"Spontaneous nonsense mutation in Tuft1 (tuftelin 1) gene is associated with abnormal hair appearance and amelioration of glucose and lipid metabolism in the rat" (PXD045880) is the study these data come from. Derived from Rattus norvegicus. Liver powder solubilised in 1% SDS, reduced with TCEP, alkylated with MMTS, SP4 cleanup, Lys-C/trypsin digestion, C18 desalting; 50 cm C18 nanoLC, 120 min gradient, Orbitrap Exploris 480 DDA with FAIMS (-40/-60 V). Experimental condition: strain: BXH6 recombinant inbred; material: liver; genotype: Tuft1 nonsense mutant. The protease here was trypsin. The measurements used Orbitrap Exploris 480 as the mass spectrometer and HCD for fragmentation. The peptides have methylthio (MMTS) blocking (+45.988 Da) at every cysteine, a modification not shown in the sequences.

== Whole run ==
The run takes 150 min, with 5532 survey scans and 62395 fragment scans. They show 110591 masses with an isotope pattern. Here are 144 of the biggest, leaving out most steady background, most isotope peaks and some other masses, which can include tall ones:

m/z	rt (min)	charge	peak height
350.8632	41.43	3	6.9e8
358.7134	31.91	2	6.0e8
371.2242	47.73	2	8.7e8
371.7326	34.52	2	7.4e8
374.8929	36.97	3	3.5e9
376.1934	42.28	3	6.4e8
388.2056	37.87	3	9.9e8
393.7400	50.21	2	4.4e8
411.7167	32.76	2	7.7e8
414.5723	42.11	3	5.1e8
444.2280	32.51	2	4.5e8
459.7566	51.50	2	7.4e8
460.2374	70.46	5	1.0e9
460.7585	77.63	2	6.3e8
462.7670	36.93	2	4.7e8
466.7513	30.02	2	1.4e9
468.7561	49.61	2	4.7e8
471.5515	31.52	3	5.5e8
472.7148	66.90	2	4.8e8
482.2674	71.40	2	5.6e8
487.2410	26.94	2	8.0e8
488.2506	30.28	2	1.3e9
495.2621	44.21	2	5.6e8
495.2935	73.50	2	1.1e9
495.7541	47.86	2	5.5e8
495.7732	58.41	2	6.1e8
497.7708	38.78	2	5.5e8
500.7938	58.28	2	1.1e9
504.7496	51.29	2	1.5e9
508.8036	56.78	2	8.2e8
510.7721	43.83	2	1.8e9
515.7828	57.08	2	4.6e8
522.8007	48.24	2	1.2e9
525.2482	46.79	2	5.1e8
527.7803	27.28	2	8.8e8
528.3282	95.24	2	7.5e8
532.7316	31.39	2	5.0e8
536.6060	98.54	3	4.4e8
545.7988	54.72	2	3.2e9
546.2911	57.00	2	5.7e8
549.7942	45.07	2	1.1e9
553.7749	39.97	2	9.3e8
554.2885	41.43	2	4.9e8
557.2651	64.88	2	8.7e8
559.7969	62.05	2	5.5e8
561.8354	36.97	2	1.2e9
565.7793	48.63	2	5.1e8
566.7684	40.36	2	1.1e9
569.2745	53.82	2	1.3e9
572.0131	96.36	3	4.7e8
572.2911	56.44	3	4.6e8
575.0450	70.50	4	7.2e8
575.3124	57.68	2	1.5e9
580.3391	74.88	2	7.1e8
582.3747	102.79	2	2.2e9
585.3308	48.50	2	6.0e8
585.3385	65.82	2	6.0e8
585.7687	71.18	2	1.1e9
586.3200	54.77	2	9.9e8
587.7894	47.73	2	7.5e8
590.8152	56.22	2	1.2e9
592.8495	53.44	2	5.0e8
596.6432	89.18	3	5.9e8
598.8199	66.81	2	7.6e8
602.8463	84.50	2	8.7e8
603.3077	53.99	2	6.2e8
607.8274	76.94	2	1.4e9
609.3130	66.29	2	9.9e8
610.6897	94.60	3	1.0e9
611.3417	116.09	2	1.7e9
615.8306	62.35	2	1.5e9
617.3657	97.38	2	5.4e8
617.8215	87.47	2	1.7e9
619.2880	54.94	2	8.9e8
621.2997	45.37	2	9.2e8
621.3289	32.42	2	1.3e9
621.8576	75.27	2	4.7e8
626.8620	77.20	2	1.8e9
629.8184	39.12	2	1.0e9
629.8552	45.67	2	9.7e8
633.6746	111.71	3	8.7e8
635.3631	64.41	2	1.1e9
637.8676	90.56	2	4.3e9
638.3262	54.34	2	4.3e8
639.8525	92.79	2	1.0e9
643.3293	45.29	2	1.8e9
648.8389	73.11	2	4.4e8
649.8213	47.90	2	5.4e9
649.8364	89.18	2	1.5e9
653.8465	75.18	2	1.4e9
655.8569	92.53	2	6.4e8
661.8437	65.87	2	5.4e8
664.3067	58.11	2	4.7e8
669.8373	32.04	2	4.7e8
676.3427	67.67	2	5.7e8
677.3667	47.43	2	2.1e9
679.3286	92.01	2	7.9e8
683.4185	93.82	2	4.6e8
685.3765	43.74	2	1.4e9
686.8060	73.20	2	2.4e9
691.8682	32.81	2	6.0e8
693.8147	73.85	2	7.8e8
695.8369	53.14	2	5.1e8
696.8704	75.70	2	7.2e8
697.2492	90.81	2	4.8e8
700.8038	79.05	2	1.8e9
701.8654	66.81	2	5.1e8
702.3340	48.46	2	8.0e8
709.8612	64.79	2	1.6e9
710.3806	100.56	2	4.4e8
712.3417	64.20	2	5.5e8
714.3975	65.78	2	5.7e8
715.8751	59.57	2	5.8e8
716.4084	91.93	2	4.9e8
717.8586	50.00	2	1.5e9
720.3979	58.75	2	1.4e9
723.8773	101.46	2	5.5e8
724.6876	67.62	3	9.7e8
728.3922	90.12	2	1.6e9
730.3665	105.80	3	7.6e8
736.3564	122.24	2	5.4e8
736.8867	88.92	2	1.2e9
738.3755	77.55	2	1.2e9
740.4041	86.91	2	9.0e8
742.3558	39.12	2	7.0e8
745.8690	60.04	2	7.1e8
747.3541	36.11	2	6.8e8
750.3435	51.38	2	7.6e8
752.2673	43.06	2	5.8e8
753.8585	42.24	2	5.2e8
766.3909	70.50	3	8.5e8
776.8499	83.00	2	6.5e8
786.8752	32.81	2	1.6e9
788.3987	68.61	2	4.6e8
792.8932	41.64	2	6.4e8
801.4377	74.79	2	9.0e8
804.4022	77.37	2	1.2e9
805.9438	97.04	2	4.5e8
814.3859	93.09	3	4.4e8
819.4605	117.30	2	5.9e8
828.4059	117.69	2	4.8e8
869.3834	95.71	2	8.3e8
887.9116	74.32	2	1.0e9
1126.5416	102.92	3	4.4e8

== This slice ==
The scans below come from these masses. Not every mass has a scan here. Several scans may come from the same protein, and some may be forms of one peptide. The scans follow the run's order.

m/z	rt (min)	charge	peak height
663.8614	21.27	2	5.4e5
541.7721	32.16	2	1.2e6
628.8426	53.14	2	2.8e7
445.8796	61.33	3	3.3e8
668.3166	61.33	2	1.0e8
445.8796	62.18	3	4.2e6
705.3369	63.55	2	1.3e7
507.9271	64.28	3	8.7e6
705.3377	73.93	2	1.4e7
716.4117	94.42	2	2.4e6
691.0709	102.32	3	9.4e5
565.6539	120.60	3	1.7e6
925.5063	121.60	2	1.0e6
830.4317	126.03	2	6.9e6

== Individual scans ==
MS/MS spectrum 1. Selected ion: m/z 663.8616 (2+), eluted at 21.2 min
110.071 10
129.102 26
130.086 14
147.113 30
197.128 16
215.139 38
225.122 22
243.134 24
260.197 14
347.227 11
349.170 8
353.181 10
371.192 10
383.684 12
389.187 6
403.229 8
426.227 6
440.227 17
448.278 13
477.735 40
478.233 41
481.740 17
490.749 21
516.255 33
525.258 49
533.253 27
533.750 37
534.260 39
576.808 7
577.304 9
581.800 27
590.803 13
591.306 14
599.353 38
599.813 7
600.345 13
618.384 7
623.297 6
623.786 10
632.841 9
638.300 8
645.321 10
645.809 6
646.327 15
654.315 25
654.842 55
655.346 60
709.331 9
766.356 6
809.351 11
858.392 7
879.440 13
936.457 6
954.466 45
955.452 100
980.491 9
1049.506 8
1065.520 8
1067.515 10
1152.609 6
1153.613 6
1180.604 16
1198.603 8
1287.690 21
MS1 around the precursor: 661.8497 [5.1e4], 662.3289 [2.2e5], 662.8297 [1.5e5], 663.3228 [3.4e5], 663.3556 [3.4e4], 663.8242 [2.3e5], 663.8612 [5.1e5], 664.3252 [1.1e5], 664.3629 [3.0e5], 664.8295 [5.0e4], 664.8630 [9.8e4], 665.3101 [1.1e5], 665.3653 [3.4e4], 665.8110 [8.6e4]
Ranking:
#1 REQSHAGLTSLK, very high
Peak labels:
147.11	y1
260.20	y2
347.23	y3
448.28	y4
618.38	y6
638.30	b5
709.33	b6
766.36	b7
383.68	b7 2+
879.44	b8
440.23	b8 2+
980.49	b9
490.75	b9 2+
1067.52	b10
534.26	b10 2+
1180.60	b11
590.80	b11 2+
129.10	y1-H2O
130.09	y1-NH3
1152.61	y11-H2O
576.81	y11-H2O 2+
577.30	y11-NH3 2+
481.74	b9-H2O 2+
1049.51	b10-H2O
525.26	b10-H2O 2+
581.80	b11-H2O 2+
654.84	precursor-H2O 2+
655.35	precursor-NH3 2+
197.13	internal-LT-H2O
215.14	internal-LT
110.07	imm(H)
591.31	b11 2+ isotope
1153.61	y11-H2O isotope

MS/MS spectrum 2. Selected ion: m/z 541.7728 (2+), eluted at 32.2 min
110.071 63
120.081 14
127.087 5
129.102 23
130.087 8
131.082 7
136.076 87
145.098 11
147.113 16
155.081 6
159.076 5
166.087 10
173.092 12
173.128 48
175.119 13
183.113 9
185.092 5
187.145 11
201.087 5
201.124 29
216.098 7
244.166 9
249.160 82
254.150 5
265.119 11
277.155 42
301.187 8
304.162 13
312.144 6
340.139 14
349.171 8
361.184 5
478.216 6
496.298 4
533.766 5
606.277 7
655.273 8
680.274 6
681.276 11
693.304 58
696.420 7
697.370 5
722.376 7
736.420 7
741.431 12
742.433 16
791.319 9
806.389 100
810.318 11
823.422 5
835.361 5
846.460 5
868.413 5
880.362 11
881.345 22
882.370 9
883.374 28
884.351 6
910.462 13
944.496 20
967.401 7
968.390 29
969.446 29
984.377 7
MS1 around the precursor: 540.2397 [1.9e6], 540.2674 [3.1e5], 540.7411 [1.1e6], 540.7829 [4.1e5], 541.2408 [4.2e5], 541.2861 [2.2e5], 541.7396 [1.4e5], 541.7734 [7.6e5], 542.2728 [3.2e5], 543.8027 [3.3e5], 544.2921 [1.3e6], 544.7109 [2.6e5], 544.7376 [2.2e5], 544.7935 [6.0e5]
Ranking:
#1 LYISQESDK, very high
Peak labels:
147.11	y1
349.17	y3
478.22	y4
606.28	y5
693.30	y6
806.39	y7
969.45	y8
277.16	b2
129.10	y1-H2O
130.09	y1-NH3
249.16	a2
173.13	internal-IS-CO
183.11	internal-IS-H2O
201.12	internal-IS
216.10	internal-SQ
136.08	imm(Y)

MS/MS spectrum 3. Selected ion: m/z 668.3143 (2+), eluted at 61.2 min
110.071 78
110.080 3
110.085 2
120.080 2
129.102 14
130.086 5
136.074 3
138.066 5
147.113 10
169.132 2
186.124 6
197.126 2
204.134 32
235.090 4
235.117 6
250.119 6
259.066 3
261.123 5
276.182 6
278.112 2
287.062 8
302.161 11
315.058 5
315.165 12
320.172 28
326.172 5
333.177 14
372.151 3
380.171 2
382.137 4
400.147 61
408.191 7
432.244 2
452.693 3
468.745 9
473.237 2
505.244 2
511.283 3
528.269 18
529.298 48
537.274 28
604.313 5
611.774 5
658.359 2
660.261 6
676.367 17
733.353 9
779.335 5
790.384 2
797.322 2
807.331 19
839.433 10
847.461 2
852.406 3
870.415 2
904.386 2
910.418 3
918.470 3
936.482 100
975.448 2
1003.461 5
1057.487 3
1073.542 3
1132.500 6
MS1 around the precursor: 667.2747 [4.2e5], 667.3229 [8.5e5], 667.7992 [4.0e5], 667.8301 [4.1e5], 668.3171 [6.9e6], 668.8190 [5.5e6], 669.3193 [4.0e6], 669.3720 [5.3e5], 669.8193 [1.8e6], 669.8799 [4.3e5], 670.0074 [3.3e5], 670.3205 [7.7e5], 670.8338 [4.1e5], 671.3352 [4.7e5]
Ranking:
#1 LCHPYFPVEGK, very high
Peak labels:
147.11	y1
204.13	y2
333.18	y3
432.24	y4
529.30	y5
676.37	y6
839.43	y7
936.48	y8
468.75	y8 2+
1073.54	y9
537.27	y9 2+
611.77	y10 2+
400.15	b3
660.26	b5
807.33	b6
904.39	b7
452.69	b7 2+
1003.46	b8
1132.50	b9
129.10	y1-H2O
130.09	y1-NH3
186.12	y2-H2O
315.17	y3-H2O
511.28	y5-H2O
658.36	y6-H2O
918.47	y8-H2O
528.27	y9-H2O 2+
382.14	b3-H2O
372.15	a3
779.34	a6
235.12	internal-HP
259.07	internal-CH-CO
261.12	internal-PY
287.06	internal-CH
326.17	internal-PVE
408.19	internal-PYF
473.24	internal-FPVE
505.24	internal-PYFP
604.31	internal-PYFPV
733.35	internal-PYFPVE
110.07	imm(H)
120.08	imm(F)
136.07	imm(Y)

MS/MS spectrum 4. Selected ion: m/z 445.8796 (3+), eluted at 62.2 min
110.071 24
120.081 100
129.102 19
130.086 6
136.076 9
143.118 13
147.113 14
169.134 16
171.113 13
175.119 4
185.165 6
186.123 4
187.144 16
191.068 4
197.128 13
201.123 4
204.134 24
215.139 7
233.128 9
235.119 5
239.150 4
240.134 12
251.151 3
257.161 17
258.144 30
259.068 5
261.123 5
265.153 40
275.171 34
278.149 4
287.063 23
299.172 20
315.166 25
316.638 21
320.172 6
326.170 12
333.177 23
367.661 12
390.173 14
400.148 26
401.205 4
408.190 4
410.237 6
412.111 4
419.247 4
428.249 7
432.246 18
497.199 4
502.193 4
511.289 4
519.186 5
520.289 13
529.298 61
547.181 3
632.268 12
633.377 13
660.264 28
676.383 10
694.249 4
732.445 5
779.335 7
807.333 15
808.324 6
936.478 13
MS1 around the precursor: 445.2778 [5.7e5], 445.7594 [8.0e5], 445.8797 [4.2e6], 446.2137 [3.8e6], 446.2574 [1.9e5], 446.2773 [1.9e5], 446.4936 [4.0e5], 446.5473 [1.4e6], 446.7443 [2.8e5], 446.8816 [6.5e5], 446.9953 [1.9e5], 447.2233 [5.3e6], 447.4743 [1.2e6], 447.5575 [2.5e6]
Same neutral mass as scan 3, at another charge. Shared peaks include that scan's b5, b6, y1, y2, y3, y4, y5 and y8.
Ranking:
#1 LCHPYFPVEGK, very high
Peak labels:
147.11	y1
204.13	y2
333.18	y3
432.25	y4
529.30	y5
265.15	y5 2+
936.48	y8
400.15	b3
497.20	b4
660.26	b5
807.33	b6
129.10	y1-H2O
130.09	y1-NH3
186.12	y2-H2O
315.17	y3-H2O
511.29	y5-H2O
632.27	a5
779.34	a6
169.13	internal-PV-CO
197.13	internal-PV
233.13	internal-PY-CO
235.12	internal-HP
259.07	internal-CH-CO
261.12	internal-PY
287.06	internal-CH
326.17	internal-PVE
408.19	internal-PYF
547.18	internal-CHPY
110.07	imm(H)
120.08	imm(F)
136.08	imm(Y)

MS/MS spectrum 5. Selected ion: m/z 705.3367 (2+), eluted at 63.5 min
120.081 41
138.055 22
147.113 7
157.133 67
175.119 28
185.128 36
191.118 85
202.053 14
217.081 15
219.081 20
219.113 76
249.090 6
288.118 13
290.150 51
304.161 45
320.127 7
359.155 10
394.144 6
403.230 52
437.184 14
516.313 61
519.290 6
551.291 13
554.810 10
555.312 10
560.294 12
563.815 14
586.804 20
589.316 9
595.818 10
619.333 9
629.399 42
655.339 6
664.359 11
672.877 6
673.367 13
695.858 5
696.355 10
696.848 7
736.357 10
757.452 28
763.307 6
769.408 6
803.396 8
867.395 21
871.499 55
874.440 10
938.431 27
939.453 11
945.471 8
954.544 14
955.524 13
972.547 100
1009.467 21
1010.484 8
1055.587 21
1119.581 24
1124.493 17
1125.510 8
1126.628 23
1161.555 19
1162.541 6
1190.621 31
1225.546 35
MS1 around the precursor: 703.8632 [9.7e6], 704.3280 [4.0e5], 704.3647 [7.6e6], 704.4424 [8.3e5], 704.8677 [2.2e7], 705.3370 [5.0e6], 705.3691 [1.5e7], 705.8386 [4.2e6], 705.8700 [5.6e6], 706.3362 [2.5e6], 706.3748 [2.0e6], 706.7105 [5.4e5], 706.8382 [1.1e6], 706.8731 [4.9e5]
Ranking:
#1 AITDAAMM[Oxidation]AEELK, high
#2 AITDAAM[Oxidation]MAEELK, very low
Peak labels (top candidate):
147.11	y1
589.32	y5
736.36	y6
867.40	y7
938.43	y8
1009.47	y9
1124.49	y10
1225.55	y11
185.13	b2
803.40	y7-CH4SO
945.47	y9-CH4SO
157.13	a2
Likely interfering peptide: AFAM[Oxidation]TNQILVER, 2+, precursor 704.87. Ions: y1 175.12, b2 219.11, b3 290.15, y2 304.16, y3 403.23, b4 437.18, y4 516.31, y5 629.40, y6 757.45, y7 871.50, y8 972.55, y9 1119.58, y10 1190.62

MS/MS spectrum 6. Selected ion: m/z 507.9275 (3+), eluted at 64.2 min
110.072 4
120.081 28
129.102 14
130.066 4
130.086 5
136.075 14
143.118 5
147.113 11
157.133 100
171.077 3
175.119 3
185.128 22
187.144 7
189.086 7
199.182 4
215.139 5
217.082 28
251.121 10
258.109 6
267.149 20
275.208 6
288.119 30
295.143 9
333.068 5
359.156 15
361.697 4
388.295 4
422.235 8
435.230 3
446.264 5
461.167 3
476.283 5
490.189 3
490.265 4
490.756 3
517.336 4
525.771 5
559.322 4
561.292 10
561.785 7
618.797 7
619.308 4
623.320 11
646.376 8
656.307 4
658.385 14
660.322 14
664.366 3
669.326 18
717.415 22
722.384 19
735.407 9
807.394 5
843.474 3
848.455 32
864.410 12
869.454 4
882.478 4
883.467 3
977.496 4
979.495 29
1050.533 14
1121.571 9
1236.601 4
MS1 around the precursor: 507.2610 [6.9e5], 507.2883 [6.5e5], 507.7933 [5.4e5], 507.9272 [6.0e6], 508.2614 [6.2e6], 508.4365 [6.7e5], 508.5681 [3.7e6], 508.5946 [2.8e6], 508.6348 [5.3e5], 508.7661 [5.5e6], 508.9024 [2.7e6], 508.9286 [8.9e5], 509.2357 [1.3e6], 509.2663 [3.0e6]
Against scan 5, this peptide measures about 112.10 Da heavier. Shared peaks include that scan's b2 and y1. Shifted by that mass: that scan's y6 to 848.46 (y7 here), y7 to 979.50 (y8 here), y8 to 1050.53 (y9 here), y9 to 1121.57 (y10 here), y10 to 1236.60 (y11 here).
Ranking:
#1 AITDAAMMAEELKK, very high
Peak labels:
147.11	y1
275.21	y2
388.30	y3
517.34	y4
646.38	y5
717.42	y6
848.46	y7
979.50	y8
1050.53	y9
525.77	y9 2+
1121.57	y10
561.29	y10 2+
1236.60	y11
618.80	y11 2+
669.33	y12 2+
185.13	b2
129.10	y1-H2O
130.09	y1-NH3
660.32	y12-H2O 2+
656.31	b7-H2O
157.13	a2
187.14	internal-IT-CO
189.09	internal-TD-CO
215.14	internal-IT
217.08	internal-TD
258.11	internal-DAA
288.12	internal-TDA
359.16	internal-TDAA
461.17	internal-MAEE

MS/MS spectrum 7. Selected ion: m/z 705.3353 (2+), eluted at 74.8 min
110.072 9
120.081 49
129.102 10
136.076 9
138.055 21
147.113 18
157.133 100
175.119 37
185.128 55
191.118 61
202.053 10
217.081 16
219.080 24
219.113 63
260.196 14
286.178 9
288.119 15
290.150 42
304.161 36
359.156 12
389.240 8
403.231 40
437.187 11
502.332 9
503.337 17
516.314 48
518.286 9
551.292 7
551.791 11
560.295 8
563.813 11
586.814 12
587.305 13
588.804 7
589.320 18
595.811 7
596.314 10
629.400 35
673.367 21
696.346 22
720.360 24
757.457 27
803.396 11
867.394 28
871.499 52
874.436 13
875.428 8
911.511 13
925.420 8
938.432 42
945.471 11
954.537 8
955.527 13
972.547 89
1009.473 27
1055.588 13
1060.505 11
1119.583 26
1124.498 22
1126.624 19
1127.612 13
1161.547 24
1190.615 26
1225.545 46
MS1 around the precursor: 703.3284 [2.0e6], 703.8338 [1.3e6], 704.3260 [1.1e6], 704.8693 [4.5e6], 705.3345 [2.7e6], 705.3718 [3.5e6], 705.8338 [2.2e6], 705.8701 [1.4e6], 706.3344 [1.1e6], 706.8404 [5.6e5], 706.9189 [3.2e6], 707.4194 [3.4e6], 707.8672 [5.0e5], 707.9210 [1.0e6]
The same precursor as scan 5, but 11 min later. A modification may sit on another residue here, which would move the fragments between the two sites. Shared peaks include that scan's b2, y1, y5, y7, y8, y9, y10 and y11.
Ranking:
#1 AITDAAM[Oxidation]MAEELK, high
Peak labels:
147.11	y1
260.20	y2
389.24	y3
518.29	y4
589.32	y5
720.36	y6
867.39	y7
938.43	y8
1009.47	y9
1124.50	y10
1225.55	y11
185.13	b2
286.18	b3
129.10	y1-H2O
803.40	y7-CH4SO
874.44	y8-CH4SO
945.47	y9-CH4SO
1060.51	y10-CH4SO
1161.55	y11-CH4SO
157.13	a2
288.12	internal-TDA
359.16	internal-TDAA
Likely interfering peptide: AFAM[Oxidation]TNQILVER, 2+, precursor 704.87. Ions: y1 175.12, b2 219.11, b3 290.15, y2 304.16, y3 403.23, b4 437.19, y4 516.31, y5 629.40, y6 757.46, y7 871.50, y8 972.55, y9 1119.58, y10 1190.62

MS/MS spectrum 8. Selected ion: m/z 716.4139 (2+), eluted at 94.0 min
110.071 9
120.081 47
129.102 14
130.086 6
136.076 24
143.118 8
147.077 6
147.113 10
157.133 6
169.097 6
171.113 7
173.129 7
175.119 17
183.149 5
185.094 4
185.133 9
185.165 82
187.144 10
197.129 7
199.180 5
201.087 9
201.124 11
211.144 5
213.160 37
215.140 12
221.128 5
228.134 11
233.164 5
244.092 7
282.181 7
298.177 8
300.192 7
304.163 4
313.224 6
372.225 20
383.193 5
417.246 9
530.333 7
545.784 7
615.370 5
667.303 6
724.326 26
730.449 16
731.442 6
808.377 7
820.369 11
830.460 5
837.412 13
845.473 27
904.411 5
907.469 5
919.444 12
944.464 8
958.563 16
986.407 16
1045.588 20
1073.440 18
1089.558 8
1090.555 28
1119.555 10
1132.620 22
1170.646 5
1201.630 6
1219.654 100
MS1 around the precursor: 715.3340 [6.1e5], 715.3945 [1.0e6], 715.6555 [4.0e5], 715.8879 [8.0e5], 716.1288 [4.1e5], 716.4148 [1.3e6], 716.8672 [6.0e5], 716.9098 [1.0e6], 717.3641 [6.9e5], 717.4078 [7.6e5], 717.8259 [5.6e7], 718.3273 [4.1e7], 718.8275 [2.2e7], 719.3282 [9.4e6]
Ranking:
#1 VISSSLDSLILER, high
Peak labels:
175.12	y1
304.16	y2
417.25	y3
530.33	y4
730.45	y6
845.47	y7
958.56	y8
1045.59	y9
1132.62	y10
1219.65	y11
213.16	b2
300.19	b3
282.18	b3-H2O
185.17	a2
173.13	internal-IS-CO
201.12	internal-IS

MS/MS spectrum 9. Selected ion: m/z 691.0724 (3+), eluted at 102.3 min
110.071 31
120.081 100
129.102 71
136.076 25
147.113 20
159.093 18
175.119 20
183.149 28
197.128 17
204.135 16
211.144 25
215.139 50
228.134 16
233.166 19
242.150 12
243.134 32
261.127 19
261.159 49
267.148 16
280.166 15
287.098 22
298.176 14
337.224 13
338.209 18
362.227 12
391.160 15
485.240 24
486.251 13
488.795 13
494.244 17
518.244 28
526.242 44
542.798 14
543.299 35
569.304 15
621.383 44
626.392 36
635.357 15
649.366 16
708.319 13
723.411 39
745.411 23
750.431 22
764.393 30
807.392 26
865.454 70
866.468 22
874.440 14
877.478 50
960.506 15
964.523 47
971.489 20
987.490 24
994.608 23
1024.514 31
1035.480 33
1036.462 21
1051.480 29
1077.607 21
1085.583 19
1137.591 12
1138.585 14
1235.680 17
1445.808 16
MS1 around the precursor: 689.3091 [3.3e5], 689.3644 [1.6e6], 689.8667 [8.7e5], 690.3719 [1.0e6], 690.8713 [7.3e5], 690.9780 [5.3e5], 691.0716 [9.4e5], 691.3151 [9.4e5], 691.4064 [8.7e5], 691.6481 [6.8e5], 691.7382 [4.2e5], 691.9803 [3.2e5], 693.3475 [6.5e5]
Ranking:
#1 [Acetyl]-AKLTAVPLSALVDEPVHIR, very high
Peak labels:
175.12	y1
621.38	y5
750.43	y6
865.45	y7
964.52	y8
1077.61	y9
1235.68	y11
1445.81	y13
723.41	y13 2+
242.15	b2
626.39	b6
362.23	b7 2+
994.61	b10
337.22	b3-H2O
338.21	b3-NH3
488.80	b10-H2O 2+
280.17	internal-PLS-H2O
298.18	internal-PLS
110.07	imm(H)
Likely interfering peptide: ELLM[Oxidation]LENFIGGK, 2+, precursor 690.37. Ions: y1 147.11, y2 204.14, b2 243.13, y3 261.16, y7 764.39, y8 877.48, y9 1024.51

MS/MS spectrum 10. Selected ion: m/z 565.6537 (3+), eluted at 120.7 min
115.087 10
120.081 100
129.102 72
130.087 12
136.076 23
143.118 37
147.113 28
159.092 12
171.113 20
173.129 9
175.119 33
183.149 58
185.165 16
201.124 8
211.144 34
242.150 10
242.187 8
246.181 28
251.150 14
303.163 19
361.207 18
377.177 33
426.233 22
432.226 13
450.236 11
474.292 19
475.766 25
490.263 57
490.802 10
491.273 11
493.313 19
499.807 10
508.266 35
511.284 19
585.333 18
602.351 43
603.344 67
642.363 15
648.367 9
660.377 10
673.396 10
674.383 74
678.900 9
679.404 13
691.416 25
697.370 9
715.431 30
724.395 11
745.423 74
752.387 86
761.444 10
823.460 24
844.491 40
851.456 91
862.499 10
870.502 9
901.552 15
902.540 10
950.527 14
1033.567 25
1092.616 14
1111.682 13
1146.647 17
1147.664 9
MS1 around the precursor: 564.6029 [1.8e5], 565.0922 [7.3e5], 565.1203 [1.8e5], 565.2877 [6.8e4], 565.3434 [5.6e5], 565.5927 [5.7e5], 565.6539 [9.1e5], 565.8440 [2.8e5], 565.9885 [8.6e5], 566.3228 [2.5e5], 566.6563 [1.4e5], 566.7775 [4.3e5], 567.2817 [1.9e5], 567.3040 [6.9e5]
Ranking:
#1 RFGFPFVVAALLSDR, very high
Peak labels:
175.12	y1
377.18	y3
490.26	y4
603.34	y5
674.38	y6
745.42	y7
844.49	y8
508.27	b4
303.16	b5 2+
752.39	b6
851.46	b7
426.23	b7 2+
950.53	b8
475.77	b8 2+
511.28	b9 2+
585.33	y5-H2O
724.40	a6
823.46	a7
143.12	internal-VA-CO
171.11	internal-VA
173.13	internal-LS-CO
201.12	internal-LS
242.15	internal-VAA
120.08	imm(F)

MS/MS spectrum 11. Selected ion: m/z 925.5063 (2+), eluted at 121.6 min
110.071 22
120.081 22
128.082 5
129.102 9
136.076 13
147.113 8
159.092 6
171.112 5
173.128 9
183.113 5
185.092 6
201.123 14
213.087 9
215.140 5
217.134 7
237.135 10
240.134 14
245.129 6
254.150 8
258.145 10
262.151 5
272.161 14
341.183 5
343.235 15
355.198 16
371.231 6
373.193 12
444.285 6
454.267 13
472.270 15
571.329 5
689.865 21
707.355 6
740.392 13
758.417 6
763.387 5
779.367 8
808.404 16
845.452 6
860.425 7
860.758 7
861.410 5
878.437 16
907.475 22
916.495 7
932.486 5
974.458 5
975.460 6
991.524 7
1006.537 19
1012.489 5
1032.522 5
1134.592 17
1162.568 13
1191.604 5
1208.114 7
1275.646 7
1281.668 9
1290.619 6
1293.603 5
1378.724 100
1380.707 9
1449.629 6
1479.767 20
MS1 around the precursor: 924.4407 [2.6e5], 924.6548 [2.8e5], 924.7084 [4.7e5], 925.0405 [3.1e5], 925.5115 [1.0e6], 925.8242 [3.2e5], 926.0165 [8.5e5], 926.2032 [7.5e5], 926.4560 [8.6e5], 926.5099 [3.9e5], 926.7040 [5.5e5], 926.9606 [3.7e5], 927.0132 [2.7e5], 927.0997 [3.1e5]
Ranking:
#1 VTGLTPFQVVCLQASLK, very high
Peak labels:
147.11	y1
808.40	y7
907.48	y8
1006.54	y9
1134.59	y10
1281.67	y11
1378.72	y12
689.87	y12 2+
1479.77	y13
740.39	y13 2+
201.12	b2
258.15	b3
371.23	b4
472.27	b5
1191.60	b11
129.10	y1-H2O
183.11	b2-H2O
240.13	b3-H2O
454.27	b5-H2O
173.13	a2
343.24	a4
444.29	a5
916.50	precursor-H2O 2+
171.11	internal-GL
215.14	internal-LT
217.13	internal-PF-CO
245.13	internal-PF
254.15	internal-TGL-H2O
272.16	internal-TGL
120.08	imm(F)

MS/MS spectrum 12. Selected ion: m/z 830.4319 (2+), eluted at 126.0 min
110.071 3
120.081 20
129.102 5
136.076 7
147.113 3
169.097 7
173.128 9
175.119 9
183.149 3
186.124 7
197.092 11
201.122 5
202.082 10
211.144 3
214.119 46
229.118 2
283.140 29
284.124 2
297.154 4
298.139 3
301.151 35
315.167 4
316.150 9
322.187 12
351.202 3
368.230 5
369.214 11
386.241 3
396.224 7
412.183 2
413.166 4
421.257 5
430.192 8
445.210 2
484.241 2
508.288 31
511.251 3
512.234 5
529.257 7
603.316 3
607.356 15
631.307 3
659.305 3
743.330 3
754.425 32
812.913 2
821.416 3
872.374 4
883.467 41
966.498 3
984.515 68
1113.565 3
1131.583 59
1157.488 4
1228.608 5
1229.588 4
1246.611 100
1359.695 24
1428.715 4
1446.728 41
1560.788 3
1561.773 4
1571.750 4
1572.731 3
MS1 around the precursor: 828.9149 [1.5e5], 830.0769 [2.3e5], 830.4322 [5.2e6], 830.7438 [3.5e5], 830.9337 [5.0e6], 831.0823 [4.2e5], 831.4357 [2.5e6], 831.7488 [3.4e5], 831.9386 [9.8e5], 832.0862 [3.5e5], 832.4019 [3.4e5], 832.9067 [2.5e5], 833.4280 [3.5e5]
Ranking:
#1 VNSLDFTEFVSVFR, high
Peak labels:
175.12	y1
322.19	y2
421.26	y3
508.29	y4
607.36	y5
754.43	y6
883.47	y7
984.52	y8
1131.58	y9
1246.61	y10
1359.70	y11
1446.73	y12
214.12	b2
301.15	b3
529.26	b5
966.50	y8-H2O
1113.57	y9-H2O
1228.61	y10-H2O
1229.59	y10-NH3
1428.72	y12-H2O
197.09	b2-NH3
283.14	b3-H2O
284.12	b3-NH3
396.22	b4-H2O
511.25	b5-H2O
512.23	b5-NH3
659.31	b6-NH3
186.12	a2
821.42	precursor-H2O 2+
173.13	internal-SL-CO
201.12	internal-SL
202.08	internal-NS
229.12	internal-LD
297.15	internal-NSL-H2O
298.14	internal-SLD-H2O
315.17	internal-NSL
316.15	internal-SLD
430.19	internal-NSLD
120.08	imm(F)

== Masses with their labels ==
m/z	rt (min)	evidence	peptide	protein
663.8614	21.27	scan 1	REQSHAGLTSLK	Urad
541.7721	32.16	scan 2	LYISQESDK	Pi4ka
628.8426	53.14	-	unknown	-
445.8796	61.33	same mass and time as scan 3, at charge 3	LCHPYFPVEGK	Baat
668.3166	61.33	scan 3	LCHPYFPVEGK	Baat
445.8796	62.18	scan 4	LCHPYFPVEGK	Baat
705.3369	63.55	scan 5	AITDAAMM[Oxidation]AEELK (site uncertain)	Myh7 (or a close relative)
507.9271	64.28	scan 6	AITDAAMMAEELKK	Myh7 (or a close relative)
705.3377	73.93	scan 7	AITDAAM[Oxidation]MAEELK	Myh7 (or a close relative)
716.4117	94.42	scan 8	VISSSLDSLILER	Baat
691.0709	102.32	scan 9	[Acetyl]-AKLTAVPLSALVDEPVHIR	Baat
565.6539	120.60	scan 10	RFGFPFVVAALLSDR	Urad
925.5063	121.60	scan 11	VTGLTPFQVVCLQASLK	Baat
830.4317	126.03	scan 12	VNSLDFTEFVSVFR	Urad

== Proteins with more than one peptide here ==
- Scans 1, 10 and 12: 3 peptides of 2-oxo-4-hydroxy-4-carboxy-5-ureidoimidazoline decarboxylase (Urad, M0RCU5). These scans cover residues 6-19, 86-97 and 114-128 of its 214 residues.
- Scans 3, 4, 8, 9 and 11: 4 peptides of Bile acid-CoA:amino acid N-acyltransferase (Baat, Q63276). These scans cover residues 2-37 and 107-130 of its 420 residues.
- Scans 5, 6 and 7: 2 peptides of Myosin-7 (Myh7, P02564). These scans cover residues 1758-1771 of its 1935 residues. Each could also come from a close relative.